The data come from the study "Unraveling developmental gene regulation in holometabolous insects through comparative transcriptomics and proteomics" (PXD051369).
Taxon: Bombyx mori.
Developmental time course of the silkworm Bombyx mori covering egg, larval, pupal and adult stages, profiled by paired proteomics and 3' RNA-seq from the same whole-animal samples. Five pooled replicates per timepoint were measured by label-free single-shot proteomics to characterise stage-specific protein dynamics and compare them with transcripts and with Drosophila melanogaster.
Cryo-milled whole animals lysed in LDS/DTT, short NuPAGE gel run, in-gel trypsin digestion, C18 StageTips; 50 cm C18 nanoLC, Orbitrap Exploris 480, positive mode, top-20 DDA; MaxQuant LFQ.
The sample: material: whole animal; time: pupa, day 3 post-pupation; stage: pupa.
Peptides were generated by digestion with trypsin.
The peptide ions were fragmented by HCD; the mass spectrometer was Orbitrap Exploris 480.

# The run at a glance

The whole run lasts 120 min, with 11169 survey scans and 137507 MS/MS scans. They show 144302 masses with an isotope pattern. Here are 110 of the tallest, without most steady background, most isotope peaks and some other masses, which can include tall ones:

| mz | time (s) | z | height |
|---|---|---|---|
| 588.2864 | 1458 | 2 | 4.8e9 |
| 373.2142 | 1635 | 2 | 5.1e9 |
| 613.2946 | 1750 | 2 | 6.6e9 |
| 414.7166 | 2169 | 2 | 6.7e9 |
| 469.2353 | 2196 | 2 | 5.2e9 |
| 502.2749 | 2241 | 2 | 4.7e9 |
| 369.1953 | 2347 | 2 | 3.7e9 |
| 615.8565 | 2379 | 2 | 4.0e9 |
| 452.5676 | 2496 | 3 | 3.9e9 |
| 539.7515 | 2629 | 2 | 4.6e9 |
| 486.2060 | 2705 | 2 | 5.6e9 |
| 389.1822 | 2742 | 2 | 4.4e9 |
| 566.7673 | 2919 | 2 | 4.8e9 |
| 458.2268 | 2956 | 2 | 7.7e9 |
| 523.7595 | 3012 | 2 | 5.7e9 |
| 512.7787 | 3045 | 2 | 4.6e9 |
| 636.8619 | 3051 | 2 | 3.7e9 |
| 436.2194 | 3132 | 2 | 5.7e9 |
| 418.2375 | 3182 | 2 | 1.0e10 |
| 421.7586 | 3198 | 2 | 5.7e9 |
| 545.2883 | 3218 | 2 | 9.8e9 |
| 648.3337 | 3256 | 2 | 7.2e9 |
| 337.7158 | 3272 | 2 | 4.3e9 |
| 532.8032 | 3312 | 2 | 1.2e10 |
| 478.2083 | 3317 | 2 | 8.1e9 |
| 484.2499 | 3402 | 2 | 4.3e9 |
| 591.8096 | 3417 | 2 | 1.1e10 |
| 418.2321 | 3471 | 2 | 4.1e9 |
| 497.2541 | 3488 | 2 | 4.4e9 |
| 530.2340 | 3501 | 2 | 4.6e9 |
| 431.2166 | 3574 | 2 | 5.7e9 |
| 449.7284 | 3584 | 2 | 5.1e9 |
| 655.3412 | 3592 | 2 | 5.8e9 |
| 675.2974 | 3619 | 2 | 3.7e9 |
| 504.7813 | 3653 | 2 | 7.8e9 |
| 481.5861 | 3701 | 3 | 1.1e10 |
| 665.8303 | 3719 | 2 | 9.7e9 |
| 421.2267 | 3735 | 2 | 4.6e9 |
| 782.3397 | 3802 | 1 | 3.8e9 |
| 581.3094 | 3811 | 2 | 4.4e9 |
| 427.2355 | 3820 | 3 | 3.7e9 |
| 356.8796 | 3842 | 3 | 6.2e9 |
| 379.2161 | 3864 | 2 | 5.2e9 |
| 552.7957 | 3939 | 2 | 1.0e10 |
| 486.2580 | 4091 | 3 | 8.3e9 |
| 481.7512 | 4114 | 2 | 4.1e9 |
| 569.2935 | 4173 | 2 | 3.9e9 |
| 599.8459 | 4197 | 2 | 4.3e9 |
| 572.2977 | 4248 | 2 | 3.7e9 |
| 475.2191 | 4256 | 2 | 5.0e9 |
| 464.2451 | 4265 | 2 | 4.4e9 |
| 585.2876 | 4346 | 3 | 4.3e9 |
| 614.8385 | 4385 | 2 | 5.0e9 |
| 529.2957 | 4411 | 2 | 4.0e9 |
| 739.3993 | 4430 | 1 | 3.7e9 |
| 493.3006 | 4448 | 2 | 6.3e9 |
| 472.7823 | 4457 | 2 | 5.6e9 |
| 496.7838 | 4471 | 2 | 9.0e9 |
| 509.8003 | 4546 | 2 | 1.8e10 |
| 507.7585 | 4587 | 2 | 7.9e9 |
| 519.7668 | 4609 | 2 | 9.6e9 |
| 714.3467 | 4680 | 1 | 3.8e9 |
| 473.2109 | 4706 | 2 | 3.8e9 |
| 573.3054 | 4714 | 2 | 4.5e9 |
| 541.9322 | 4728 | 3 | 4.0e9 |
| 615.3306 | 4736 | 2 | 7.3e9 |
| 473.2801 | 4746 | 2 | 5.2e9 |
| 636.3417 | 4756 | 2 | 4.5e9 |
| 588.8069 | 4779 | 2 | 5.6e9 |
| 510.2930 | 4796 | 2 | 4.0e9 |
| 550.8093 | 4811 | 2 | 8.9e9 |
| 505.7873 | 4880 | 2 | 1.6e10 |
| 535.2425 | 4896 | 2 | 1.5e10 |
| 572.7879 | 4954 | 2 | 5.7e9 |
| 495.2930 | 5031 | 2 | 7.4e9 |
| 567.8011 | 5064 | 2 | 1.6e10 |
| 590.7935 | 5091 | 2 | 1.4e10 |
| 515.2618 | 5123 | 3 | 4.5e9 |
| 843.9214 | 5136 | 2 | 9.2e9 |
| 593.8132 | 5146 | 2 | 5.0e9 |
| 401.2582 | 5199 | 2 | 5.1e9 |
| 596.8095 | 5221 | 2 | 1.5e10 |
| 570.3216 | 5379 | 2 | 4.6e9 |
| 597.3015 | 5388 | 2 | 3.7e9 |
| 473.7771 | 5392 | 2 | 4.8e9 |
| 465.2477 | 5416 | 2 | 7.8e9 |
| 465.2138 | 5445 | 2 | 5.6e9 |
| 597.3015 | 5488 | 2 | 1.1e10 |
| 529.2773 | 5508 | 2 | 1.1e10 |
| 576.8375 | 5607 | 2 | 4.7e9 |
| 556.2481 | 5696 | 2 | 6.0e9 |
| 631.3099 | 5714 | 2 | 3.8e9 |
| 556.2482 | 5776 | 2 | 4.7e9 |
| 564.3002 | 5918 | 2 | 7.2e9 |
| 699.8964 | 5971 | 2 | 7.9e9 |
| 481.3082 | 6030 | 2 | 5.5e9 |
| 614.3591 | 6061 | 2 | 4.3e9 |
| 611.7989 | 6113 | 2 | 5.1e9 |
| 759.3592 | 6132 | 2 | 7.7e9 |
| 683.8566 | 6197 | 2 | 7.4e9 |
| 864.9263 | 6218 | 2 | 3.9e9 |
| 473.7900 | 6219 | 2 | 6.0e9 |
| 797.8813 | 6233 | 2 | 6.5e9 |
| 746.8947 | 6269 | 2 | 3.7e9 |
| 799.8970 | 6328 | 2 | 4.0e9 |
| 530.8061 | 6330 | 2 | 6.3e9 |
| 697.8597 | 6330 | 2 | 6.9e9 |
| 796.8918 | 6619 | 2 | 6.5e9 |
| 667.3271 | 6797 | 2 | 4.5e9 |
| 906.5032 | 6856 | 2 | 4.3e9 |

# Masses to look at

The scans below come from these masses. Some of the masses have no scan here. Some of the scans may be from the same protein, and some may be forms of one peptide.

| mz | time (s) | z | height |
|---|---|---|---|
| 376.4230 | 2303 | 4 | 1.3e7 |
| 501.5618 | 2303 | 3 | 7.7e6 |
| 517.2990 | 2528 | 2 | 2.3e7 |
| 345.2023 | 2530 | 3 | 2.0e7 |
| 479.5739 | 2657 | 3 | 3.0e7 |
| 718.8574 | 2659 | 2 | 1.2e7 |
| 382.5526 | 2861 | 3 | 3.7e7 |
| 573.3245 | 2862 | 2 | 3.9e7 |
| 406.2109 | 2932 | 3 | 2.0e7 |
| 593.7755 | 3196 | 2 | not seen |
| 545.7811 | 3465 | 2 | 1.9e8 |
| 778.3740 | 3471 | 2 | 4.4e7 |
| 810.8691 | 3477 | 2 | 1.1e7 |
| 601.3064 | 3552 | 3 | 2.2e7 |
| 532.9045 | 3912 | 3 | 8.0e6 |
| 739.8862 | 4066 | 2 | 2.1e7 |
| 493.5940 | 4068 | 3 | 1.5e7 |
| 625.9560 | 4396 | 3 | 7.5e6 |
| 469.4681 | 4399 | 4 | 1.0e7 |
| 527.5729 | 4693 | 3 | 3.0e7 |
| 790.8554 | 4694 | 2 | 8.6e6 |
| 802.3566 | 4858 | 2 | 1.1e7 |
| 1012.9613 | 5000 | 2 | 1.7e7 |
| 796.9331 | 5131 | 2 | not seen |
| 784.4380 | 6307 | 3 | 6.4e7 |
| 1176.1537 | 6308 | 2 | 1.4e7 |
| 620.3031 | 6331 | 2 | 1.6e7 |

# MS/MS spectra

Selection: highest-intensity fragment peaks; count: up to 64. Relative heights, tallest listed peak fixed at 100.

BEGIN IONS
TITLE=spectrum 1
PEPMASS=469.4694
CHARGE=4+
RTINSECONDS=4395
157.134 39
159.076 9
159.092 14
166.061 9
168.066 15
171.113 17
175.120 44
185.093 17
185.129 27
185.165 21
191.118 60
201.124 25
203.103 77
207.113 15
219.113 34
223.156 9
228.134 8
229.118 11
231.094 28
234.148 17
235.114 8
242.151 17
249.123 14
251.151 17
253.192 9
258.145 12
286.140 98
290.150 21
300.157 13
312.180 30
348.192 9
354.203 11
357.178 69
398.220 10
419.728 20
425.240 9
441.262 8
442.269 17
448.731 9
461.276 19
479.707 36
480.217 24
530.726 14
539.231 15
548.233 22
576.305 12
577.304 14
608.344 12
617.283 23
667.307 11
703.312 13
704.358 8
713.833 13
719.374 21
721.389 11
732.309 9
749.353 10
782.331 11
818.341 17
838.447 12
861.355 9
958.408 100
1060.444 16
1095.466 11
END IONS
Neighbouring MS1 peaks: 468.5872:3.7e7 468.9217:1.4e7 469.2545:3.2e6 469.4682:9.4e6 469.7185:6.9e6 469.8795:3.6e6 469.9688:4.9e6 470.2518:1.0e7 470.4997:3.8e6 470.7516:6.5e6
Putative peptide: TEFAAFLHPEDHSSMR
Estimated confidence: secure, 99%
Identified fragments: y1 175.12; y4 480.22; y5 617.28; y6 732.31; y7 861.36; y8 958.41; y8++ 479.71; y9 1095.47; y9++ 548.23; y12++ 713.83; y13++ 749.35; b6 667.31; y9-H2O++ 539.23; a2 203.10; int(FAA) 290.15; int(FLH) 398.22

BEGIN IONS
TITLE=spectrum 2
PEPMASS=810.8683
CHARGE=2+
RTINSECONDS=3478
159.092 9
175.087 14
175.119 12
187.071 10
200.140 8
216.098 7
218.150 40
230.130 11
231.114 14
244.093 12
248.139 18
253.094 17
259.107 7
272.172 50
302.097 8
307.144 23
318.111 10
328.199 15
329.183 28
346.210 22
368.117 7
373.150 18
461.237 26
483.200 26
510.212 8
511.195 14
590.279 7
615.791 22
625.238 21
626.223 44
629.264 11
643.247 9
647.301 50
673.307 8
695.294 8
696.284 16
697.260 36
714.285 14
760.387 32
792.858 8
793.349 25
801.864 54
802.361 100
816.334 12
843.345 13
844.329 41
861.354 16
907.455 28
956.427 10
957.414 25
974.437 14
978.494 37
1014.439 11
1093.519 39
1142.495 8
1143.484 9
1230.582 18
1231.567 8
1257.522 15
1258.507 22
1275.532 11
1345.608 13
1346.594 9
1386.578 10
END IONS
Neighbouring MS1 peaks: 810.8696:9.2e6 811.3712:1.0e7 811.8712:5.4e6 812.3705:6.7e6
Putative peptide: QFDHDAFLGEDQAK
Estimated confidence: secure, 99%
Identified fragments: y2 218.15; y3 346.21; y4 461.24; y5 590.28; y6 647.30; y7 760.39; y8 907.46; y9 978.49; y10 1093.52; y11 1230.58; y11++ 615.79; y12 1345.61; y12++ 673.31; b5 643.25; b6 714.29; b7 861.35; b8 974.44; b11 1275.53; y2-H2O 200.14; y3-H2O 328.20; y3-NH3 329.18; b2-NH3 259.11; b3-H2O 373.15; b4-H2O 510.21; b4-NH3 511.20; b5-H2O 625.24; b5-NH3 626.22; b6-H2O 696.28; b6-NH3 697.26; b7-H2O 843.35; b7-NH3 844.33; b8-H2O 956.43; b8-NH3 957.41; b9-NH3 1014.44; b10-H2O 1142.50; b10-NH3 1143.48; b11-H2O 1257.52; b11-NH3 1258.51; b11-H2O++ 629.26; b12-NH3 1386.58; a2 248.14; p-H2O++ 801.86; p-NH3++ 802.36; int(DA) 187.07; int(DQ-CO) 216.10; int(DQ) 244.09; int(DH) 253.09; int(GED) 302.10

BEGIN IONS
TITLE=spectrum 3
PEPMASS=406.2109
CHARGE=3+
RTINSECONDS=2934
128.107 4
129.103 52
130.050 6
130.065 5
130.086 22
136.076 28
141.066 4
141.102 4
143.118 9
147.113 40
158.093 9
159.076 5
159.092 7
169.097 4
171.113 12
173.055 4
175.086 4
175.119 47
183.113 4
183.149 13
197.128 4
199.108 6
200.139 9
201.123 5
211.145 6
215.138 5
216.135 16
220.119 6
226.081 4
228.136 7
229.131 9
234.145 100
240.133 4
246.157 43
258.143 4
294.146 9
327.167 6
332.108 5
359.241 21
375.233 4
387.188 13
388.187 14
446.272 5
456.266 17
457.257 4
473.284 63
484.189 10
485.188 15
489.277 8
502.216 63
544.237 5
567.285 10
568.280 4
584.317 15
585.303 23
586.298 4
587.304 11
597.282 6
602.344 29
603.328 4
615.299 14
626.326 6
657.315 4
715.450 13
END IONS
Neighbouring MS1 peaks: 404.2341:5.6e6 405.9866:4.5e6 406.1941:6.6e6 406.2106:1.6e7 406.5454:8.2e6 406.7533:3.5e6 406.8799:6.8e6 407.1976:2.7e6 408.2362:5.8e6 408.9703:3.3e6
Putative peptide: unknown

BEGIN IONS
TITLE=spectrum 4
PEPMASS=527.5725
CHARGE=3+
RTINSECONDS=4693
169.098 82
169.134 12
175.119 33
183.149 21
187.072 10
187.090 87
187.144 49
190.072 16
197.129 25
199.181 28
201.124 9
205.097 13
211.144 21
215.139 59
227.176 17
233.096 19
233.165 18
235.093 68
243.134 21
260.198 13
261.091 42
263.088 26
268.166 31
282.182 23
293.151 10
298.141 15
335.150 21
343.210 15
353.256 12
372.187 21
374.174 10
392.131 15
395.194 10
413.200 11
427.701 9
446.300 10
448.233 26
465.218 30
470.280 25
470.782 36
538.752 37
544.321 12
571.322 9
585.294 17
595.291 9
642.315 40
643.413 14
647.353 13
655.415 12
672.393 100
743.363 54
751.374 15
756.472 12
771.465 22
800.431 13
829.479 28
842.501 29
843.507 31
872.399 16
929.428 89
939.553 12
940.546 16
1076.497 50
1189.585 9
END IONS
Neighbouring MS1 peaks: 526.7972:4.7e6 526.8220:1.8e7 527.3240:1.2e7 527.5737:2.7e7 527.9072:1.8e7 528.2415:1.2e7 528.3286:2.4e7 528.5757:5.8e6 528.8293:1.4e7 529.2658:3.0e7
Putative peptide: MMELFGETGHLC[+57.0215]R
Estimated confidence: secure, 99%
Identified fragments: y1 175.12; y2 335.15; y3 448.23; y4 585.29; y4++ 293.15; y5 642.32; y6 743.36; y6++ 372.19; y7 872.40; y8 929.43; y8++ 465.22; y9 1076.50; y9++ 538.75; y10 1189.59; y10++ 595.29; b2 263.09; b3 392.13; y7-H2O++ 427.70; a2 235.09; int(MEL) 374.17
Likely interfering peptide: LPAVPESVLK [z=2] - b2 211.14; y2 260.20; b3 282.18; y4 446.30; y6 672.39; y7 771.47; y8 842.50; y9 939.55

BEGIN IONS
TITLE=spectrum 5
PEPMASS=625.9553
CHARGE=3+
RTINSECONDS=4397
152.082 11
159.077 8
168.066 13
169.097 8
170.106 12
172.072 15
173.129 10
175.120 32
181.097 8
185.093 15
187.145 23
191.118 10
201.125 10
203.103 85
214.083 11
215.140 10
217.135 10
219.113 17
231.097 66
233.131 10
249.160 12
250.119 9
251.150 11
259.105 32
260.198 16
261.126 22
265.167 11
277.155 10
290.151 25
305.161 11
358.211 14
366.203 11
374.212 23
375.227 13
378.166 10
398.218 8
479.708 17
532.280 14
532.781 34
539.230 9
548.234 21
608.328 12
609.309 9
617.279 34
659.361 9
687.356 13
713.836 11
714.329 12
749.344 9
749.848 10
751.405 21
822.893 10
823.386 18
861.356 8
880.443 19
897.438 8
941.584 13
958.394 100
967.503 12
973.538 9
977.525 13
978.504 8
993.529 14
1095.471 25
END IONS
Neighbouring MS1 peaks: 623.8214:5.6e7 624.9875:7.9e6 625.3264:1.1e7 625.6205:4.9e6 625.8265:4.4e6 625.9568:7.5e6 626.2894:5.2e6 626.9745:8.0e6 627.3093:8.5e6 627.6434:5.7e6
Putative peptide: TEFAAFLHPEDHSSMR with an M+1 precursor
Estimated confidence: secure, 99%
Identified fragments: y1 175.12; y5 617.28; y7 861.36; y8 958.39; y8++ 479.71; y9 1095.47; y9++ 548.23; y12++ 713.84; y13++ 749.34; y14++ 822.89; b2 231.10; b3 378.17; y9-H2O++ 539.23; a2 203.10; int(FAA) 290.15; int(FLH) 398.22; y13++ iso1 749.85

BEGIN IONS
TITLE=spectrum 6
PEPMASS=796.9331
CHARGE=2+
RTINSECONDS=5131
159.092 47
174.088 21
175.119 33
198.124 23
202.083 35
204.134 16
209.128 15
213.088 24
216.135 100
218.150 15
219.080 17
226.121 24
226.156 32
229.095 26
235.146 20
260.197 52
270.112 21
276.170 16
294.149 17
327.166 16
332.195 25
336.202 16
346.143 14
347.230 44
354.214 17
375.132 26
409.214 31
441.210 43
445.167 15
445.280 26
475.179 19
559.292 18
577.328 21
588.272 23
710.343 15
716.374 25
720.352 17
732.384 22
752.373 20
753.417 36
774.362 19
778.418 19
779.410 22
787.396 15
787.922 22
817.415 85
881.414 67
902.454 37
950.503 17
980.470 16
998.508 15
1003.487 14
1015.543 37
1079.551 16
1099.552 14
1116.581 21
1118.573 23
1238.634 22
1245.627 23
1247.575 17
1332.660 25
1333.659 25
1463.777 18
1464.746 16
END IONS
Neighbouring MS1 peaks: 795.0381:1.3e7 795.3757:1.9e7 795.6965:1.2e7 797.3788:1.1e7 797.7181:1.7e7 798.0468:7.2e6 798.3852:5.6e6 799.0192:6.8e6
Putative peptide: KPQTFNWLTESKL with an M+1 precursor
Estimated confidence: secure, 99%
Identified fragments: y2 260.20; y3 347.23; y5 577.33; y10 1238.63; y12 1463.78; y12++ 732.38; b2 226.16; b3 354.21; b6 716.37; b7 902.45; b8 1015.54; b9 1116.58; b10 1245.63; b11 1332.66; b2-NH3 209.13; b3-H2O 336.20; b8-NH3 998.51; b9-NH3 1099.55; p-NH3++ 787.92; int(PQT) 327.17; int(PQTFNW) 774.36; W immonium 159.09; b11 iso1 1333.66

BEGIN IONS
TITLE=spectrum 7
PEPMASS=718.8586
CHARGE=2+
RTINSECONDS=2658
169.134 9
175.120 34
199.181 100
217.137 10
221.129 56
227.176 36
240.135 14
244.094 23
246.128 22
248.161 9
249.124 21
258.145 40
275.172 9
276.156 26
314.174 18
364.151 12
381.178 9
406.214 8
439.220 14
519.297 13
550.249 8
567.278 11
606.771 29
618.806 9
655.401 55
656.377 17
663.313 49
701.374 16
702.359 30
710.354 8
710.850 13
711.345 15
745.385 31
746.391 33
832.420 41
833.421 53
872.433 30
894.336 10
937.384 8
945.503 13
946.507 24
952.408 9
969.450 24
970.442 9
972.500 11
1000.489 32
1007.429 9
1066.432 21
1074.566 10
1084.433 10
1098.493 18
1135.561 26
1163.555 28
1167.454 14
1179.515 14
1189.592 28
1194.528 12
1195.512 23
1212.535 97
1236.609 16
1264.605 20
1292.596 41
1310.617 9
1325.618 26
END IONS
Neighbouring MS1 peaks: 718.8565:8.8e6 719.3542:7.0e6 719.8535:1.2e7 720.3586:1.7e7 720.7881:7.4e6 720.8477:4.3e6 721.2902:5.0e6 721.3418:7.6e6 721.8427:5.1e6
Putative peptide: TFDQLSPEESKR
Estimated confidence: secure, 99%
Identified fragments: y1 175.12; y6 745.39; y7 832.42; y8 945.50; b2 249.12; b3 364.15; a2 221.13

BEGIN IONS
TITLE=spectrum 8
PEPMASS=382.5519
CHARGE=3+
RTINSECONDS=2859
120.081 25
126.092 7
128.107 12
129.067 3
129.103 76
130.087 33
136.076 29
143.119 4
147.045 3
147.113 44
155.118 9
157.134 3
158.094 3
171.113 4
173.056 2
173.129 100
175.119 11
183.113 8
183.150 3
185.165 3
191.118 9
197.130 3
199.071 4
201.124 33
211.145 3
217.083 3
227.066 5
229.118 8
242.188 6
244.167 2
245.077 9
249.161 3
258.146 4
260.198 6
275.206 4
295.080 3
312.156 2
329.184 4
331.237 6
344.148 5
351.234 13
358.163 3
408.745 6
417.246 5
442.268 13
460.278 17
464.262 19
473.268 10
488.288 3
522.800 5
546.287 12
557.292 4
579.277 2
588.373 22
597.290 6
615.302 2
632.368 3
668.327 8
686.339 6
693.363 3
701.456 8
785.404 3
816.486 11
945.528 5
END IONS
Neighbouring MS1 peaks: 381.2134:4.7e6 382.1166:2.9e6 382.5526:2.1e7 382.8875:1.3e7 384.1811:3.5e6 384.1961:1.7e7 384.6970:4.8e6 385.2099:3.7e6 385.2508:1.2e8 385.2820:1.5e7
Putative peptide: TVEDIKEAIK
Estimated confidence: secure, 99%
Identified fragments: y1 147.11; y2 260.20; y3 331.24; y4 460.28; y5 588.37; y6 701.46; y6++ 351.23; y7 816.49; y7++ 408.75; y8 945.53; y8++ 473.27; y9++ 522.80; b2 201.12; y1-H2O 129.10; y1-NH3 130.09; y2-H2O 242.19; y4-H2O 442.27; y8-H2O++ 464.26; b2-H2O 183.11; b3-H2O 312.16; a2 173.13; int(ED-CO) 217.08; int(ED-H2O) 227.07; int(VE) 229.12; int(ED) 245.08; int(KE) 258.15; int(KEA) 329.18; int(VED) 344.15; int(EDI) 358.16

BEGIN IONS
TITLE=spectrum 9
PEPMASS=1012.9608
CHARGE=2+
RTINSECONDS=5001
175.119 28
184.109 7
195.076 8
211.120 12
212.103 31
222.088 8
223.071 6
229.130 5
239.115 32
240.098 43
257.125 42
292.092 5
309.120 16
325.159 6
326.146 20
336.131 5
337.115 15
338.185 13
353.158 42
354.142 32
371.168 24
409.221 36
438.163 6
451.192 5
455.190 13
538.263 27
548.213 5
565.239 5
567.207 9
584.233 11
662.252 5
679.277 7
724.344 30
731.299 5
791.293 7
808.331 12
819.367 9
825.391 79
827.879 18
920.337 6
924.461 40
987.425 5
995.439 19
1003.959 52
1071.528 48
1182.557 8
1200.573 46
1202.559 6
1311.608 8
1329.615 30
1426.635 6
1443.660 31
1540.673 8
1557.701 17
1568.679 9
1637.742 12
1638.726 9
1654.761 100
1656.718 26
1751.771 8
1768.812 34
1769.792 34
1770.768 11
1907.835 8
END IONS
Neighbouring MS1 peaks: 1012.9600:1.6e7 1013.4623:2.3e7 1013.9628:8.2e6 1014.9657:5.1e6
Putative peptide: QQNPNNEEFVTWEAYR
Estimated confidence: secure, 99%
Identified fragments: y1 175.12; y2 338.19; y3 409.22; y4 538.26; y5 724.34; y6 825.39; y7 924.46; y8 1071.53; y9 1200.57; y10 1329.62; y11 1443.66; y12 1557.70; y13 1654.76; y13++ 827.88; y14 1768.81; b2 257.13; b3 371.17; y9-H2O 1182.56; y10-H2O 1311.61; y11-NH3 1426.64; y12-NH3 1540.67; y13-NH3 1637.74; y13-NH3++ 819.37; y14-NH3 1751.77; b2-H2O 239.12; b2-NH3 240.10; b3-H2O 353.16; b3-NH3 354.14; b4-NH3 451.19; b5-NH3 565.24; b6-NH3 679.28; b7-NH3 808.33; a2 229.13; p-H2O++ 1003.96; int(NP-CO) 184.11; int(NP) 212.10; int(NPN) 326.15; int(PNNE) 455.19; int(PNNEE) 584.23; int(PNNEEF) 731.30

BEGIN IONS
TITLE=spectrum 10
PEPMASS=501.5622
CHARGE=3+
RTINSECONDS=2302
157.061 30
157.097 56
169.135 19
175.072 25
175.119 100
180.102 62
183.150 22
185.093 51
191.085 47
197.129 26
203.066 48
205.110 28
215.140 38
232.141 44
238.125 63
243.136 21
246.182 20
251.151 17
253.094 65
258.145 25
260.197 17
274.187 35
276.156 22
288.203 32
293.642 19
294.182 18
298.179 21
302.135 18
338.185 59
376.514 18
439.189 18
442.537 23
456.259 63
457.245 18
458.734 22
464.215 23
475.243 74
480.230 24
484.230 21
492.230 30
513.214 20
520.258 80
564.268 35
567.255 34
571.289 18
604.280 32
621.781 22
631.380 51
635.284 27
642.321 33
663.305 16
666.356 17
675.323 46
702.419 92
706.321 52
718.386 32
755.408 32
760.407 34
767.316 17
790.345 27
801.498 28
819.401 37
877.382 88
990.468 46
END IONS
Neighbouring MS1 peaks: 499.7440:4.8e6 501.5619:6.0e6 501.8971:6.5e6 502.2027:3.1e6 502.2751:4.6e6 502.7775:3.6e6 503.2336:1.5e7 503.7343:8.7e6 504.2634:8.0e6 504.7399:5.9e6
Putative peptide: LM[+15.9949]DHLSDAEHYR
Estimated confidence: secure, 99%
Identified fragments: y1 175.12; y2 338.19; y3 475.24; y3++ 238.13; y4 604.28; y5 675.32; y6 790.35; y7 877.38; y8 990.47; y9++ 564.27; y9+++ 376.51; y10++ 621.78; b4 513.21; y4-H2O++ 293.64; b2-CH4SO 197.13; p-CH4SO+++ 480.23

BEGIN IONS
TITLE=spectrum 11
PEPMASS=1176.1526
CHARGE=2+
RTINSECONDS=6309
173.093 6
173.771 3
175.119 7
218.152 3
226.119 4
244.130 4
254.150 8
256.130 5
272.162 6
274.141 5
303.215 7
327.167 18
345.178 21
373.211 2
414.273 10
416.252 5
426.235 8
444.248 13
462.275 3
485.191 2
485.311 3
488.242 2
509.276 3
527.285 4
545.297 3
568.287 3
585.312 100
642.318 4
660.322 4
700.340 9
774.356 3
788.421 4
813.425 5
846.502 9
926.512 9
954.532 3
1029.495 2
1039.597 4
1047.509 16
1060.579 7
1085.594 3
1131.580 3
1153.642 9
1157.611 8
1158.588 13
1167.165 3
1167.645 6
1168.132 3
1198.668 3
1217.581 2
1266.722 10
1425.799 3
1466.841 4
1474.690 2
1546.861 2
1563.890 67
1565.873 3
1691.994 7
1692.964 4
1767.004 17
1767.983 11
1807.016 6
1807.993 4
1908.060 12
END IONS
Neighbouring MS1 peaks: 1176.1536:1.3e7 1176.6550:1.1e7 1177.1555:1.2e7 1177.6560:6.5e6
Putative peptide: TATAVTDKPSIINILIDPQANR
Estimated confidence: secure, 99%
Identified fragments: y1 175.12; y5 585.31; y6 700.34; y7 813.43; y8 926.51; y9 1039.60; y10 1153.64; y11 1266.72; y13 1466.84; y14 1563.89; y15 1691.99; y15++ 846.50; y16 1807.02; y17 1908.06; y17++ 954.53; b2 173.09; b3 274.14; b4 345.18; b5 444.25; b6 545.30; b7 660.32; b8 788.42; b11 1085.59; b12 1198.67; b14 1425.80; b17 1767.00; y5-NH3 568.29; y14-NH3 1546.86; b3-H2O 256.13; b4-H2O 327.17; b5-H2O 426.24; b6-H2O 527.29; b7-H2O 642.32; a5 416.25; p-NH3++ 1167.65; int(PQ) 226.12; int(DK) 244.13; int(TAV-H2O) 254.15; int(TAV) 272.16; int(TAVT) 373.21

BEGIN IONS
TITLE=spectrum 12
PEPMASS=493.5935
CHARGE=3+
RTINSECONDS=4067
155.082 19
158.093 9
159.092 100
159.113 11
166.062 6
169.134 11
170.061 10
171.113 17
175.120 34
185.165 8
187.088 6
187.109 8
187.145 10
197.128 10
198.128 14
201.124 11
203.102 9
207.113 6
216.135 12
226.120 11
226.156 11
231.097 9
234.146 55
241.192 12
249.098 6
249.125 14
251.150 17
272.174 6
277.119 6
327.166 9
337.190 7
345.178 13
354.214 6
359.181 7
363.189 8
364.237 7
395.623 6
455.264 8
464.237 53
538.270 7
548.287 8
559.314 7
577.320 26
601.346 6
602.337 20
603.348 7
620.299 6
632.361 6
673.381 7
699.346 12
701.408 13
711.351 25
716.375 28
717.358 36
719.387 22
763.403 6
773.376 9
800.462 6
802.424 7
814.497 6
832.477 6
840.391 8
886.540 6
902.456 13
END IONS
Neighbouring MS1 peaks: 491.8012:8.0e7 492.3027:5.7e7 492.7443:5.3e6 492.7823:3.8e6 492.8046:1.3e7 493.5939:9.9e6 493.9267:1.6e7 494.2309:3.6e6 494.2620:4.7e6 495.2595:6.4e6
Putative peptide: KPQTFNWLTESK
Estimated confidence: secure, 99%
Identified fragments: y2 234.15; y3 363.19; y4 464.24; y5 577.32; y6 763.40; b2 226.16; b3 354.21; b4 455.26; b5 602.34; b6 716.38; b7 902.46; y2-H2O 216.14; y3-H2O 345.18; y5-H2O 559.31; b3-NH3 337.19; b6-NH3 699.35; int(TE-CO) 203.10; int(PQ) 226.12; int(TE) 231.10; int(TF) 249.13; int(PQT) 327.17; W immonium 159.09

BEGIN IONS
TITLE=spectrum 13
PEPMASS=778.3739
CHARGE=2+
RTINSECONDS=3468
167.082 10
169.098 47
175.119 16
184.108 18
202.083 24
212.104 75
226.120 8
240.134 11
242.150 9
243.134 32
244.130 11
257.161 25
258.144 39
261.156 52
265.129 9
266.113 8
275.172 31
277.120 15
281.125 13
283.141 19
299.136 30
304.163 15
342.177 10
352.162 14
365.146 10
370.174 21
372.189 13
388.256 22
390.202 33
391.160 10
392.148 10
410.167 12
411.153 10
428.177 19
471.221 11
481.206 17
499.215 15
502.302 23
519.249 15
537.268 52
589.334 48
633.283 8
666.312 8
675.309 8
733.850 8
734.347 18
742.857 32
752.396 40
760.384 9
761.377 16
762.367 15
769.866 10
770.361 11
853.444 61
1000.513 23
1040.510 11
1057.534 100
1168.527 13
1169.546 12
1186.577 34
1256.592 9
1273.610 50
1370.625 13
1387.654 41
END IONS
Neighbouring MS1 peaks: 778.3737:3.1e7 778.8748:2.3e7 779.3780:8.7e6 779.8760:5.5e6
Putative peptide: APNSEGFTYSNLQK
Estimated confidence: secure, 99%
Identified fragments: y2 275.17; y3 388.26; y4 502.30; y5 589.33; y6 752.40; y7 853.44; y8 1000.51; y9 1057.53; y10 1186.58; y11 1273.61; y12 1387.65; y13++ 742.86; b2 169.10; b3 283.14; b4 370.17; b5 499.22; y2-H2O 257.16; y2-NH3 258.14; y9-NH3 1040.51; y10-NH3 1169.55; y11-NH3 1256.59; y12-NH3 1370.63; y13-H2O++ 733.85; y13-NH3++ 734.35; b3-H2O 265.13; b3-NH3 266.11; b4-H2O 352.16; b5-H2O 481.21; a4 342.18; a5 471.22; p-NH3++ 769.87; int(PN-CO) 184.11; int(NS) 202.08; int(PN) 212.10; int(LQ) 242.15; int(PNS-H2O) 281.13; int(PNS) 299.14; int(YSN) 365.15; int(PNSE) 428.18; p-NH3++ iso1 770.36

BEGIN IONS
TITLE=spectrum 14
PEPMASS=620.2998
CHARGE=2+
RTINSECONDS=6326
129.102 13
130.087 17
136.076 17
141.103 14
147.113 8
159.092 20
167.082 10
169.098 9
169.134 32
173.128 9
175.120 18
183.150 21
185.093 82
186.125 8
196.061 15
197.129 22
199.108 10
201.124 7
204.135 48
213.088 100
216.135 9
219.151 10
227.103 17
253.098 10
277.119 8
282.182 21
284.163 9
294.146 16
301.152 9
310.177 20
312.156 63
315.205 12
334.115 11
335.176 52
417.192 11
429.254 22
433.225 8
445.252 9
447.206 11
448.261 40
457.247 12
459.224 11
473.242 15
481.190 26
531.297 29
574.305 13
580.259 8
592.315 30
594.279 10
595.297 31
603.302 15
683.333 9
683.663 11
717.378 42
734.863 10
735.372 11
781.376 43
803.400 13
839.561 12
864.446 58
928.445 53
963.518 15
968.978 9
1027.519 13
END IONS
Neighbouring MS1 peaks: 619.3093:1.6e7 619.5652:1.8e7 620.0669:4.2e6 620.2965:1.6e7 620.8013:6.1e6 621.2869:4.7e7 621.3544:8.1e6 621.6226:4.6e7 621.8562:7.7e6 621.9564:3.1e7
Putative peptide: no peptide assigned

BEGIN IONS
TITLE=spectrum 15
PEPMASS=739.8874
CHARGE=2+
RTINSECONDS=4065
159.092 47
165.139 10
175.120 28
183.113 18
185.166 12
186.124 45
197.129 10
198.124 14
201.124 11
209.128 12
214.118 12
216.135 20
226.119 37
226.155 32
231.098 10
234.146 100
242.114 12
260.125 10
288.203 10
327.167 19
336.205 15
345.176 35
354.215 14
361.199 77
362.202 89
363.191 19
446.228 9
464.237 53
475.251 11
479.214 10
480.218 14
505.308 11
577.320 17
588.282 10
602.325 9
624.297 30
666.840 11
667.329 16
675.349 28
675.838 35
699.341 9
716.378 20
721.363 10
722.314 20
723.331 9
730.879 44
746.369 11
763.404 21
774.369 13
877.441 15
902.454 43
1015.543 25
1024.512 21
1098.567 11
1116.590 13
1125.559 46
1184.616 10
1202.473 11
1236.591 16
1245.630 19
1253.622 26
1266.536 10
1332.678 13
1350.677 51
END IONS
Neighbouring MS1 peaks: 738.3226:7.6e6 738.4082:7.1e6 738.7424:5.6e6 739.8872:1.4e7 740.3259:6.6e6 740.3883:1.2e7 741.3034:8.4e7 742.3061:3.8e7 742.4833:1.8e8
The same neutral mass as scan 12, at another charge and at about the same time. Recurring here: scan 12's b5, b6, b7, y2, y3, y4, y5 and y6.
Putative peptide: KPQTFNWLTESK
Estimated confidence: secure, 99%
Identified fragments: y2 234.15; y3 363.19; y4 464.24; y5 577.32; y6 763.40; y7 877.44; y8 1024.51; y9 1125.56; y10 1253.62; y11 1350.68; y11++ 675.84; b2 226.16; b3 354.22; b5 602.33; b6 716.38; b7 902.45; b8 1015.54; b9 1116.59; b10 1245.63; b11 1332.68; b11++ 666.84; y2-H2O 216.14; y3-H2O 345.18; y4-H2O 446.23; y6-NH3 746.37; y10-NH3 1236.59; y11-NH3++ 667.33; b2-NH3 209.13; b3-H2O 336.21; b6-NH3 699.34; b9-H2O 1098.57; p-H2O++ 730.88; int(PQ-CO) 198.12; int(PQ) 226.12; int(TE) 231.10; int(PQT) 327.17; int(PQTFN) 588.28; W immonium 159.09

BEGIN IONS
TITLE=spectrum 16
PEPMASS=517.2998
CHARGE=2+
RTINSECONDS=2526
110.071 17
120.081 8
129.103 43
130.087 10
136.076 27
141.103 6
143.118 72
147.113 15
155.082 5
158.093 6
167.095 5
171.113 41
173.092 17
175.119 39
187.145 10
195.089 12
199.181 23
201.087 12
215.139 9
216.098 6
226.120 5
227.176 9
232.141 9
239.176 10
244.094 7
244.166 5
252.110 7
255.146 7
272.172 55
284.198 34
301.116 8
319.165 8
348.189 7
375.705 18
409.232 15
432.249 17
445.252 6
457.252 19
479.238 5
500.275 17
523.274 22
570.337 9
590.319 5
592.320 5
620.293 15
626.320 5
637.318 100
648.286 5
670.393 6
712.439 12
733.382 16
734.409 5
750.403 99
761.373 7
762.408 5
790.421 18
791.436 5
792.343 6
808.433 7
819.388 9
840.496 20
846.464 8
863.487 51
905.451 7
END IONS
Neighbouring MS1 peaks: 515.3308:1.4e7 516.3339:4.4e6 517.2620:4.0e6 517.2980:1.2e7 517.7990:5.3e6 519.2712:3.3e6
Putative peptide: GLLLNNHPR
Estimated confidence: secure, 99%
Identified fragments: y1 175.12; y2 272.17; y3 409.23; y4 523.27; y5 637.32; y5++ 319.17; y6 750.40; y6++ 375.71; y7 863.49; y7++ 432.25; b2 171.11; b3 284.20; y1-NH3 158.09; y2-NH3 255.15; y5-NH3 620.29; y6-NH3 733.38; y7-NH3 846.46; a2 143.12; int(LL-CO) 199.18; int(LL) 227.18; int(NH) 252.11; int(LNNH) 479.24; H immonium 110.07

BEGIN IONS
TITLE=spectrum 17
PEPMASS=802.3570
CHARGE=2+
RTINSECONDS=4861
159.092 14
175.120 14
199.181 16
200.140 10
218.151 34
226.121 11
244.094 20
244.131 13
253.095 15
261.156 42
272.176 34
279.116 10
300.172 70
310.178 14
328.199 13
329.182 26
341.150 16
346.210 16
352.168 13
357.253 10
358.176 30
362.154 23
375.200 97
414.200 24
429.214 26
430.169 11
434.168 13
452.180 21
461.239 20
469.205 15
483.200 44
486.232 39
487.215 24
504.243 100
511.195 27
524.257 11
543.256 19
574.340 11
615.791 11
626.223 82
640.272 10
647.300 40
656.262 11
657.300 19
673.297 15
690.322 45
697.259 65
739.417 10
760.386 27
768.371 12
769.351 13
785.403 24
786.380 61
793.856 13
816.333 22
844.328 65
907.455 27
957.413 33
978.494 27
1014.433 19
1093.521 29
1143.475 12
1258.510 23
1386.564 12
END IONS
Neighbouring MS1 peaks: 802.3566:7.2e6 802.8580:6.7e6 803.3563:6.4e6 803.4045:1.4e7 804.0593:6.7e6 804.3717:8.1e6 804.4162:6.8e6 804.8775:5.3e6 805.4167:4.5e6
Relative to scan 2, the neutral mass is about 17.02 Da lighter. Recurring here: scan 2's y3, y4, y6, y7, y8, y9, y10 and y11++. Moved by the same mass: that scan's b5 to 626.22, b6 to 697.26, b7 to 844.33, b8 to 957.41, b11 to 1258.51.
Putative peptide: [-17.0265]-QFDHDAFLGEDQAK
Estimated confidence: secure, 99%
Identified fragments: y2 218.15; y3 346.21; y4 461.24; y6 647.30; y7 760.39; y8 907.46; y9 978.49; y10 1093.52; y11++ 615.79; b4 511.20; b5 626.22; b6 697.26; b7 844.33; b8 957.41; b9 1014.43; b10 1143.48; b11 1258.51; b12 1386.56; y2-H2O 200.14; y3-H2O 328.20; y3-NH3 329.18; a4 483.20; a7 816.33

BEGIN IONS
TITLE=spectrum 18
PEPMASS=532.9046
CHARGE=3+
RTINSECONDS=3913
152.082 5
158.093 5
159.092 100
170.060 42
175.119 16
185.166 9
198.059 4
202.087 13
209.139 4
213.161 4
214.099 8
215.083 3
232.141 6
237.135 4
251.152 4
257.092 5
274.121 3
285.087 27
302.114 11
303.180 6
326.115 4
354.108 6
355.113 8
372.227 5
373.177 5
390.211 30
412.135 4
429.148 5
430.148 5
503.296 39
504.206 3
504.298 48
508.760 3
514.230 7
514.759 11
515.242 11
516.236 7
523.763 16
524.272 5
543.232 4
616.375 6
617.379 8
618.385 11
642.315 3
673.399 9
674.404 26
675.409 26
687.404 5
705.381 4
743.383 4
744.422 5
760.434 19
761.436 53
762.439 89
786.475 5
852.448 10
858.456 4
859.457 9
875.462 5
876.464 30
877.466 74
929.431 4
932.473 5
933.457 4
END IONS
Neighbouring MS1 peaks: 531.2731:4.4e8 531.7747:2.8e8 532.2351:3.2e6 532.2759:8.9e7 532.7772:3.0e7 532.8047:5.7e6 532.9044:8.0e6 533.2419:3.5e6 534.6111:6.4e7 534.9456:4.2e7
Relative to scan 4, the neutral mass is about 16.00 Da heavier. Recurring here: that scan's y1, y5 and y8.
Putative peptide: MM[+15.9949]ELFGETGHLC[+57.0215]R
Estimated confidence: uncertain, 60%
Other candidates: M[+15.9949]MELFGETGHLC[+57.0215]R [outside chance, 30%]
The fragments leave the site open.
Identified fragments (top candidate): y1 175.12; y5 642.32; y8 929.43; y1-NH3 158.09

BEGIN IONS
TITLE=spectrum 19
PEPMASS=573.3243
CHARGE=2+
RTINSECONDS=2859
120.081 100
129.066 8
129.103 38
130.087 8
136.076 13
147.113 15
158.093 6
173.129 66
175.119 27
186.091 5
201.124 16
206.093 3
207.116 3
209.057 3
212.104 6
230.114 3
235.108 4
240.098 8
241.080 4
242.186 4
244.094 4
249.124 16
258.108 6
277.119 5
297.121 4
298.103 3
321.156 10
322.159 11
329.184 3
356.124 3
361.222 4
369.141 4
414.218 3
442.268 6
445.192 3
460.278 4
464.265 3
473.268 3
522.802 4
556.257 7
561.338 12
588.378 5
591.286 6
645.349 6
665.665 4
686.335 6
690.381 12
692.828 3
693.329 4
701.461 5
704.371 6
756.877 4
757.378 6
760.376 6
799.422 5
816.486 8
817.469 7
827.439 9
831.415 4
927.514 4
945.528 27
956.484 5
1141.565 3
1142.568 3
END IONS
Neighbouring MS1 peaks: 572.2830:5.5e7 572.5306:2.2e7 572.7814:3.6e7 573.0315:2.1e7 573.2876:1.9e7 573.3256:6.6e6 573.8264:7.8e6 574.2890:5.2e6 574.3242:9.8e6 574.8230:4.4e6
Same neutral mass as scan 8, at another charge and at about the same time. The peaks in common include that scan's y1, y4, y5, y6, y7, y8, y8++ and y9++.
Putative peptide: TVEDIKEAIK
Estimated confidence: secure, 99%
Identified fragments: y1 147.11; y4 460.28; y5 588.38; y6 701.46; y7 816.49; y8 945.53; y8++ 473.27; y9++ 522.80; b2 201.12; b4 445.19; y1-H2O 129.10; y1-NH3 130.09; y2-H2O 242.19; y4-H2O 442.27; y8-H2O 927.51; y8-H2O++ 464.27; a2 173.13; int(KEA) 329.18

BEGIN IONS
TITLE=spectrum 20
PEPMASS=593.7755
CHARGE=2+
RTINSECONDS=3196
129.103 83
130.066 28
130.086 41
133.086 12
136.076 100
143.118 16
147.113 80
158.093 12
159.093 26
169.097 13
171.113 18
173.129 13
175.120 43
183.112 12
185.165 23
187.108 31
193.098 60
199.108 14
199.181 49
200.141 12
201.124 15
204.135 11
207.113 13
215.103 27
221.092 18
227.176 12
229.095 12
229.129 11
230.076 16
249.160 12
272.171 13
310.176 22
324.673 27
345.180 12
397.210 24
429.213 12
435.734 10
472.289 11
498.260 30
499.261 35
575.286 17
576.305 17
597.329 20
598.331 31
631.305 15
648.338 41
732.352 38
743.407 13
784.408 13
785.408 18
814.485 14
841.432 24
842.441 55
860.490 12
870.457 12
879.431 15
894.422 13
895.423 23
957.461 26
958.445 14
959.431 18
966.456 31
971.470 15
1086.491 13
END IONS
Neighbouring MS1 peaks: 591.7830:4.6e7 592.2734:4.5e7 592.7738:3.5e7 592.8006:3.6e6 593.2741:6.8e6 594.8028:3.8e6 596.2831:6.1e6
Putative peptide: unidentified

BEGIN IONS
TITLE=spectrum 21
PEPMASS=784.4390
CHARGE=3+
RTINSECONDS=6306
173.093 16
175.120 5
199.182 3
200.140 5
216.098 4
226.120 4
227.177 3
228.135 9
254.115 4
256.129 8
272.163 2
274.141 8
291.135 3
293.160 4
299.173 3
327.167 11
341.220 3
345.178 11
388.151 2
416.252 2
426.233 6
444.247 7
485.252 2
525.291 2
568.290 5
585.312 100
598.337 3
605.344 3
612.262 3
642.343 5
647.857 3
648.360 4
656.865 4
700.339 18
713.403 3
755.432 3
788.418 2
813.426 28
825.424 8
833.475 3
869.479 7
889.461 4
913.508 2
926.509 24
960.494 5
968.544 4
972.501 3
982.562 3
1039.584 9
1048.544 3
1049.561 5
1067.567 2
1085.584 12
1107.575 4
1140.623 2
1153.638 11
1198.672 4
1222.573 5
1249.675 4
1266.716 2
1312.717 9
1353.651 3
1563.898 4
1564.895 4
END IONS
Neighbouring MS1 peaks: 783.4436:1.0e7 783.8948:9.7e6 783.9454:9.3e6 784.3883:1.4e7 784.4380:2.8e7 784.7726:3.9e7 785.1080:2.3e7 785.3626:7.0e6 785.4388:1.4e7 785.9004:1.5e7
Same neutral mass as scan 11, in a different charge state and at about the same time. Shared peaks include that scan's y5, y6, y7, y8, y9, y10, y11 and y14.
Putative peptide: TATAVTDKPSIINILIDPQANR
Estimated confidence: secure, 99%
Identified fragments: y1 175.12; y5 585.31; y5++ 293.16; y6 700.34; y7 813.43; y8 926.51; y9 1039.58; y10 1153.64; y11 1266.72; y14 1563.90; b2 173.09; b3 274.14; b4 345.18; b5 444.25; b8 788.42; b10 972.50; b11 1085.58; b12 1198.67; b13 1312.72; b13++ 656.87; b14++ 713.40; y5-NH3 568.29; b3-H2O 256.13; b4-H2O 327.17; b5-H2O 426.23; b11-H2O 1067.57; b13-H2O++ 647.86; a5 416.25; int(II-CO) 199.18; int(IN-CO) 200.14; int(PQ) 226.12; int(II) 227.18; int(IN) 228.14; int(TAV) 272.16; int(IIN) 341.22; b13-H2O++ iso1 648.36; y14 iso1 1564.90

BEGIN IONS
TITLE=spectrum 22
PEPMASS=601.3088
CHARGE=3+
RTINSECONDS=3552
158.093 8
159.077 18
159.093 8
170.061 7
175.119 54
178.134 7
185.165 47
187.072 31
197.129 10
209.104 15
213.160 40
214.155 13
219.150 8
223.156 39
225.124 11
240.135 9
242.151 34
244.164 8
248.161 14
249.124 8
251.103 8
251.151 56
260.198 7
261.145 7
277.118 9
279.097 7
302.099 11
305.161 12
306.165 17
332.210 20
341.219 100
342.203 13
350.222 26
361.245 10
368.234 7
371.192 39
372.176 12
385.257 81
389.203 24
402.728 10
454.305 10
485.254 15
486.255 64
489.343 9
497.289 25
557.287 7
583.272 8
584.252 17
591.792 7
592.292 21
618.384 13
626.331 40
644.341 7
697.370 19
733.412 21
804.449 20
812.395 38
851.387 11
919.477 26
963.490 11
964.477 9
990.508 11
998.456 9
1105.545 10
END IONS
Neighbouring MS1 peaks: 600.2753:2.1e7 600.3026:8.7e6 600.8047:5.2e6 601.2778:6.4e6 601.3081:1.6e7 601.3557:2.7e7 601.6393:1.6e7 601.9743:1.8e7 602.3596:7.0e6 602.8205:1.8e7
Putative peptide: HLVFEADADADEKLTK
Estimated confidence: probable, 90%
Identified fragments: y2 248.16; y3 361.25; y4 489.34; y5 618.38; y6 733.41; y7 804.45; y7++ 402.73; y8 919.48; y9 990.51; y10 1105.55; b2 251.15; b3 350.22; b4 497.29; b5 626.33; b6 697.37; b7 812.40; b9 998.46; b3-H2O 332.21; a2 223.16; int(DAD) 302.10; int(DEKL) 486.26

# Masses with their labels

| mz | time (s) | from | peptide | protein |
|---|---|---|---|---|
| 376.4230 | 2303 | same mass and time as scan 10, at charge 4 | LM[+15.9949]DHLSDAEHYR | Reticulocalbin-3 (G9FL14) |
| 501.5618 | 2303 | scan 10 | LM[+15.9949]DHLSDAEHYR | Reticulocalbin-3 (G9FL14) |
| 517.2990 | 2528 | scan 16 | GLLLNNHPR | 2-hydroxyacyl-CoA lyase (Q2F5Z5) |
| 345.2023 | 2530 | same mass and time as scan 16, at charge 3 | GLLLNNHPR | 2-hydroxyacyl-CoA lyase (Q2F5Z5) |
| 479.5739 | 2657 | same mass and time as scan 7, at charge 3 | TFDQLSPEESKR | Reticulocalbin-3 (G9FL14) |
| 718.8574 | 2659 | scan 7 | TFDQLSPEESKR | Reticulocalbin-3 (G9FL14) |
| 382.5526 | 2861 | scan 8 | TVEDIKEAIK | 2-hydroxyacyl-CoA lyase (Q2F5Z5) |
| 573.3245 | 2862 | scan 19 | TVEDIKEAIK | 2-hydroxyacyl-CoA lyase (Q2F5Z5) |
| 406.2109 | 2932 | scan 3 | not assigned | - |
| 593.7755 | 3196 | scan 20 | not assigned | - |
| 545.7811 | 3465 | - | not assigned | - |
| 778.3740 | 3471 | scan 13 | APNSEGFTYSNLQK | Reticulocalbin-3 (G9FL14) |
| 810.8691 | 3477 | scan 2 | QFDHDAFLGEDQAK | Reticulocalbin-3 (G9FL14) |
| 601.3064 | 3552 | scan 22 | HLVFEADADADEKLTK | Reticulocalbin-3 (G9FL14) |
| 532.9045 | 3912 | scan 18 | MM[+15.9949]ELFGETGHLC[+57.0215]R (site uncertain) | 2-hydroxyacyl-CoA lyase (Q2F5Z5) |
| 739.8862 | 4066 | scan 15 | KPQTFNWLTESK | 2-hydroxyacyl-CoA lyase (Q2F5Z5) |
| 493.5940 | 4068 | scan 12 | KPQTFNWLTESK | 2-hydroxyacyl-CoA lyase (Q2F5Z5) |
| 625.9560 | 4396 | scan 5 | TEFAAFLHPEDHSSMR with an M+1 precursor | Reticulocalbin-3 (G9FL14) |
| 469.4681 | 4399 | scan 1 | TEFAAFLHPEDHSSMR | Reticulocalbin-3 (G9FL14) |
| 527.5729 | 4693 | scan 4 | MMELFGETGHLC[+57.0215]R | 2-hydroxyacyl-CoA lyase (Q2F5Z5) |
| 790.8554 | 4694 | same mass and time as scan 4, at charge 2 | MMELFGETGHLC[+57.0215]R | 2-hydroxyacyl-CoA lyase (Q2F5Z5) |
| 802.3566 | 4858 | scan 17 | [-17.0265]-QFDHDAFLGEDQAK | Reticulocalbin-3 (G9FL14) |
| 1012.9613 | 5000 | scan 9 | QQNPNNEEFVTWEAYR | Reticulocalbin-3 (G9FL14) |
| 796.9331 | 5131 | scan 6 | KPQTFNWLTESKL with an M+1 precursor | 2-hydroxyacyl-CoA lyase (Q2F5Z5) |
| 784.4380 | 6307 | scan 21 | TATAVTDKPSIINILIDPQANR | 2-hydroxyacyl-CoA lyase (Q2F5Z5) |
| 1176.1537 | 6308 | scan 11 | TATAVTDKPSIINILIDPQANR | 2-hydroxyacyl-CoA lyase (Q2F5Z5) |
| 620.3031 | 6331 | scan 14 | not assigned | - |

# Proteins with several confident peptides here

- Scans 1, 2, 5, 7, 9, 10, 13, 17 and 22: 7 peptides of Reticulocalbin-3 (LOC692759, G9FL14). These scans cover residues 27-38, 45-70, 114-129, 146-159, 179-194 and 279-294 of its 322 residues.
- Scans 4, 6, 8, 11, 12, 15, 16, 18, 19 and 21: 6 peptides of 2-hydroxyacyl-CoA lyase (692884, Q2F5Z5). These scans cover residues 422-430 and 536-593 of its 593 residues.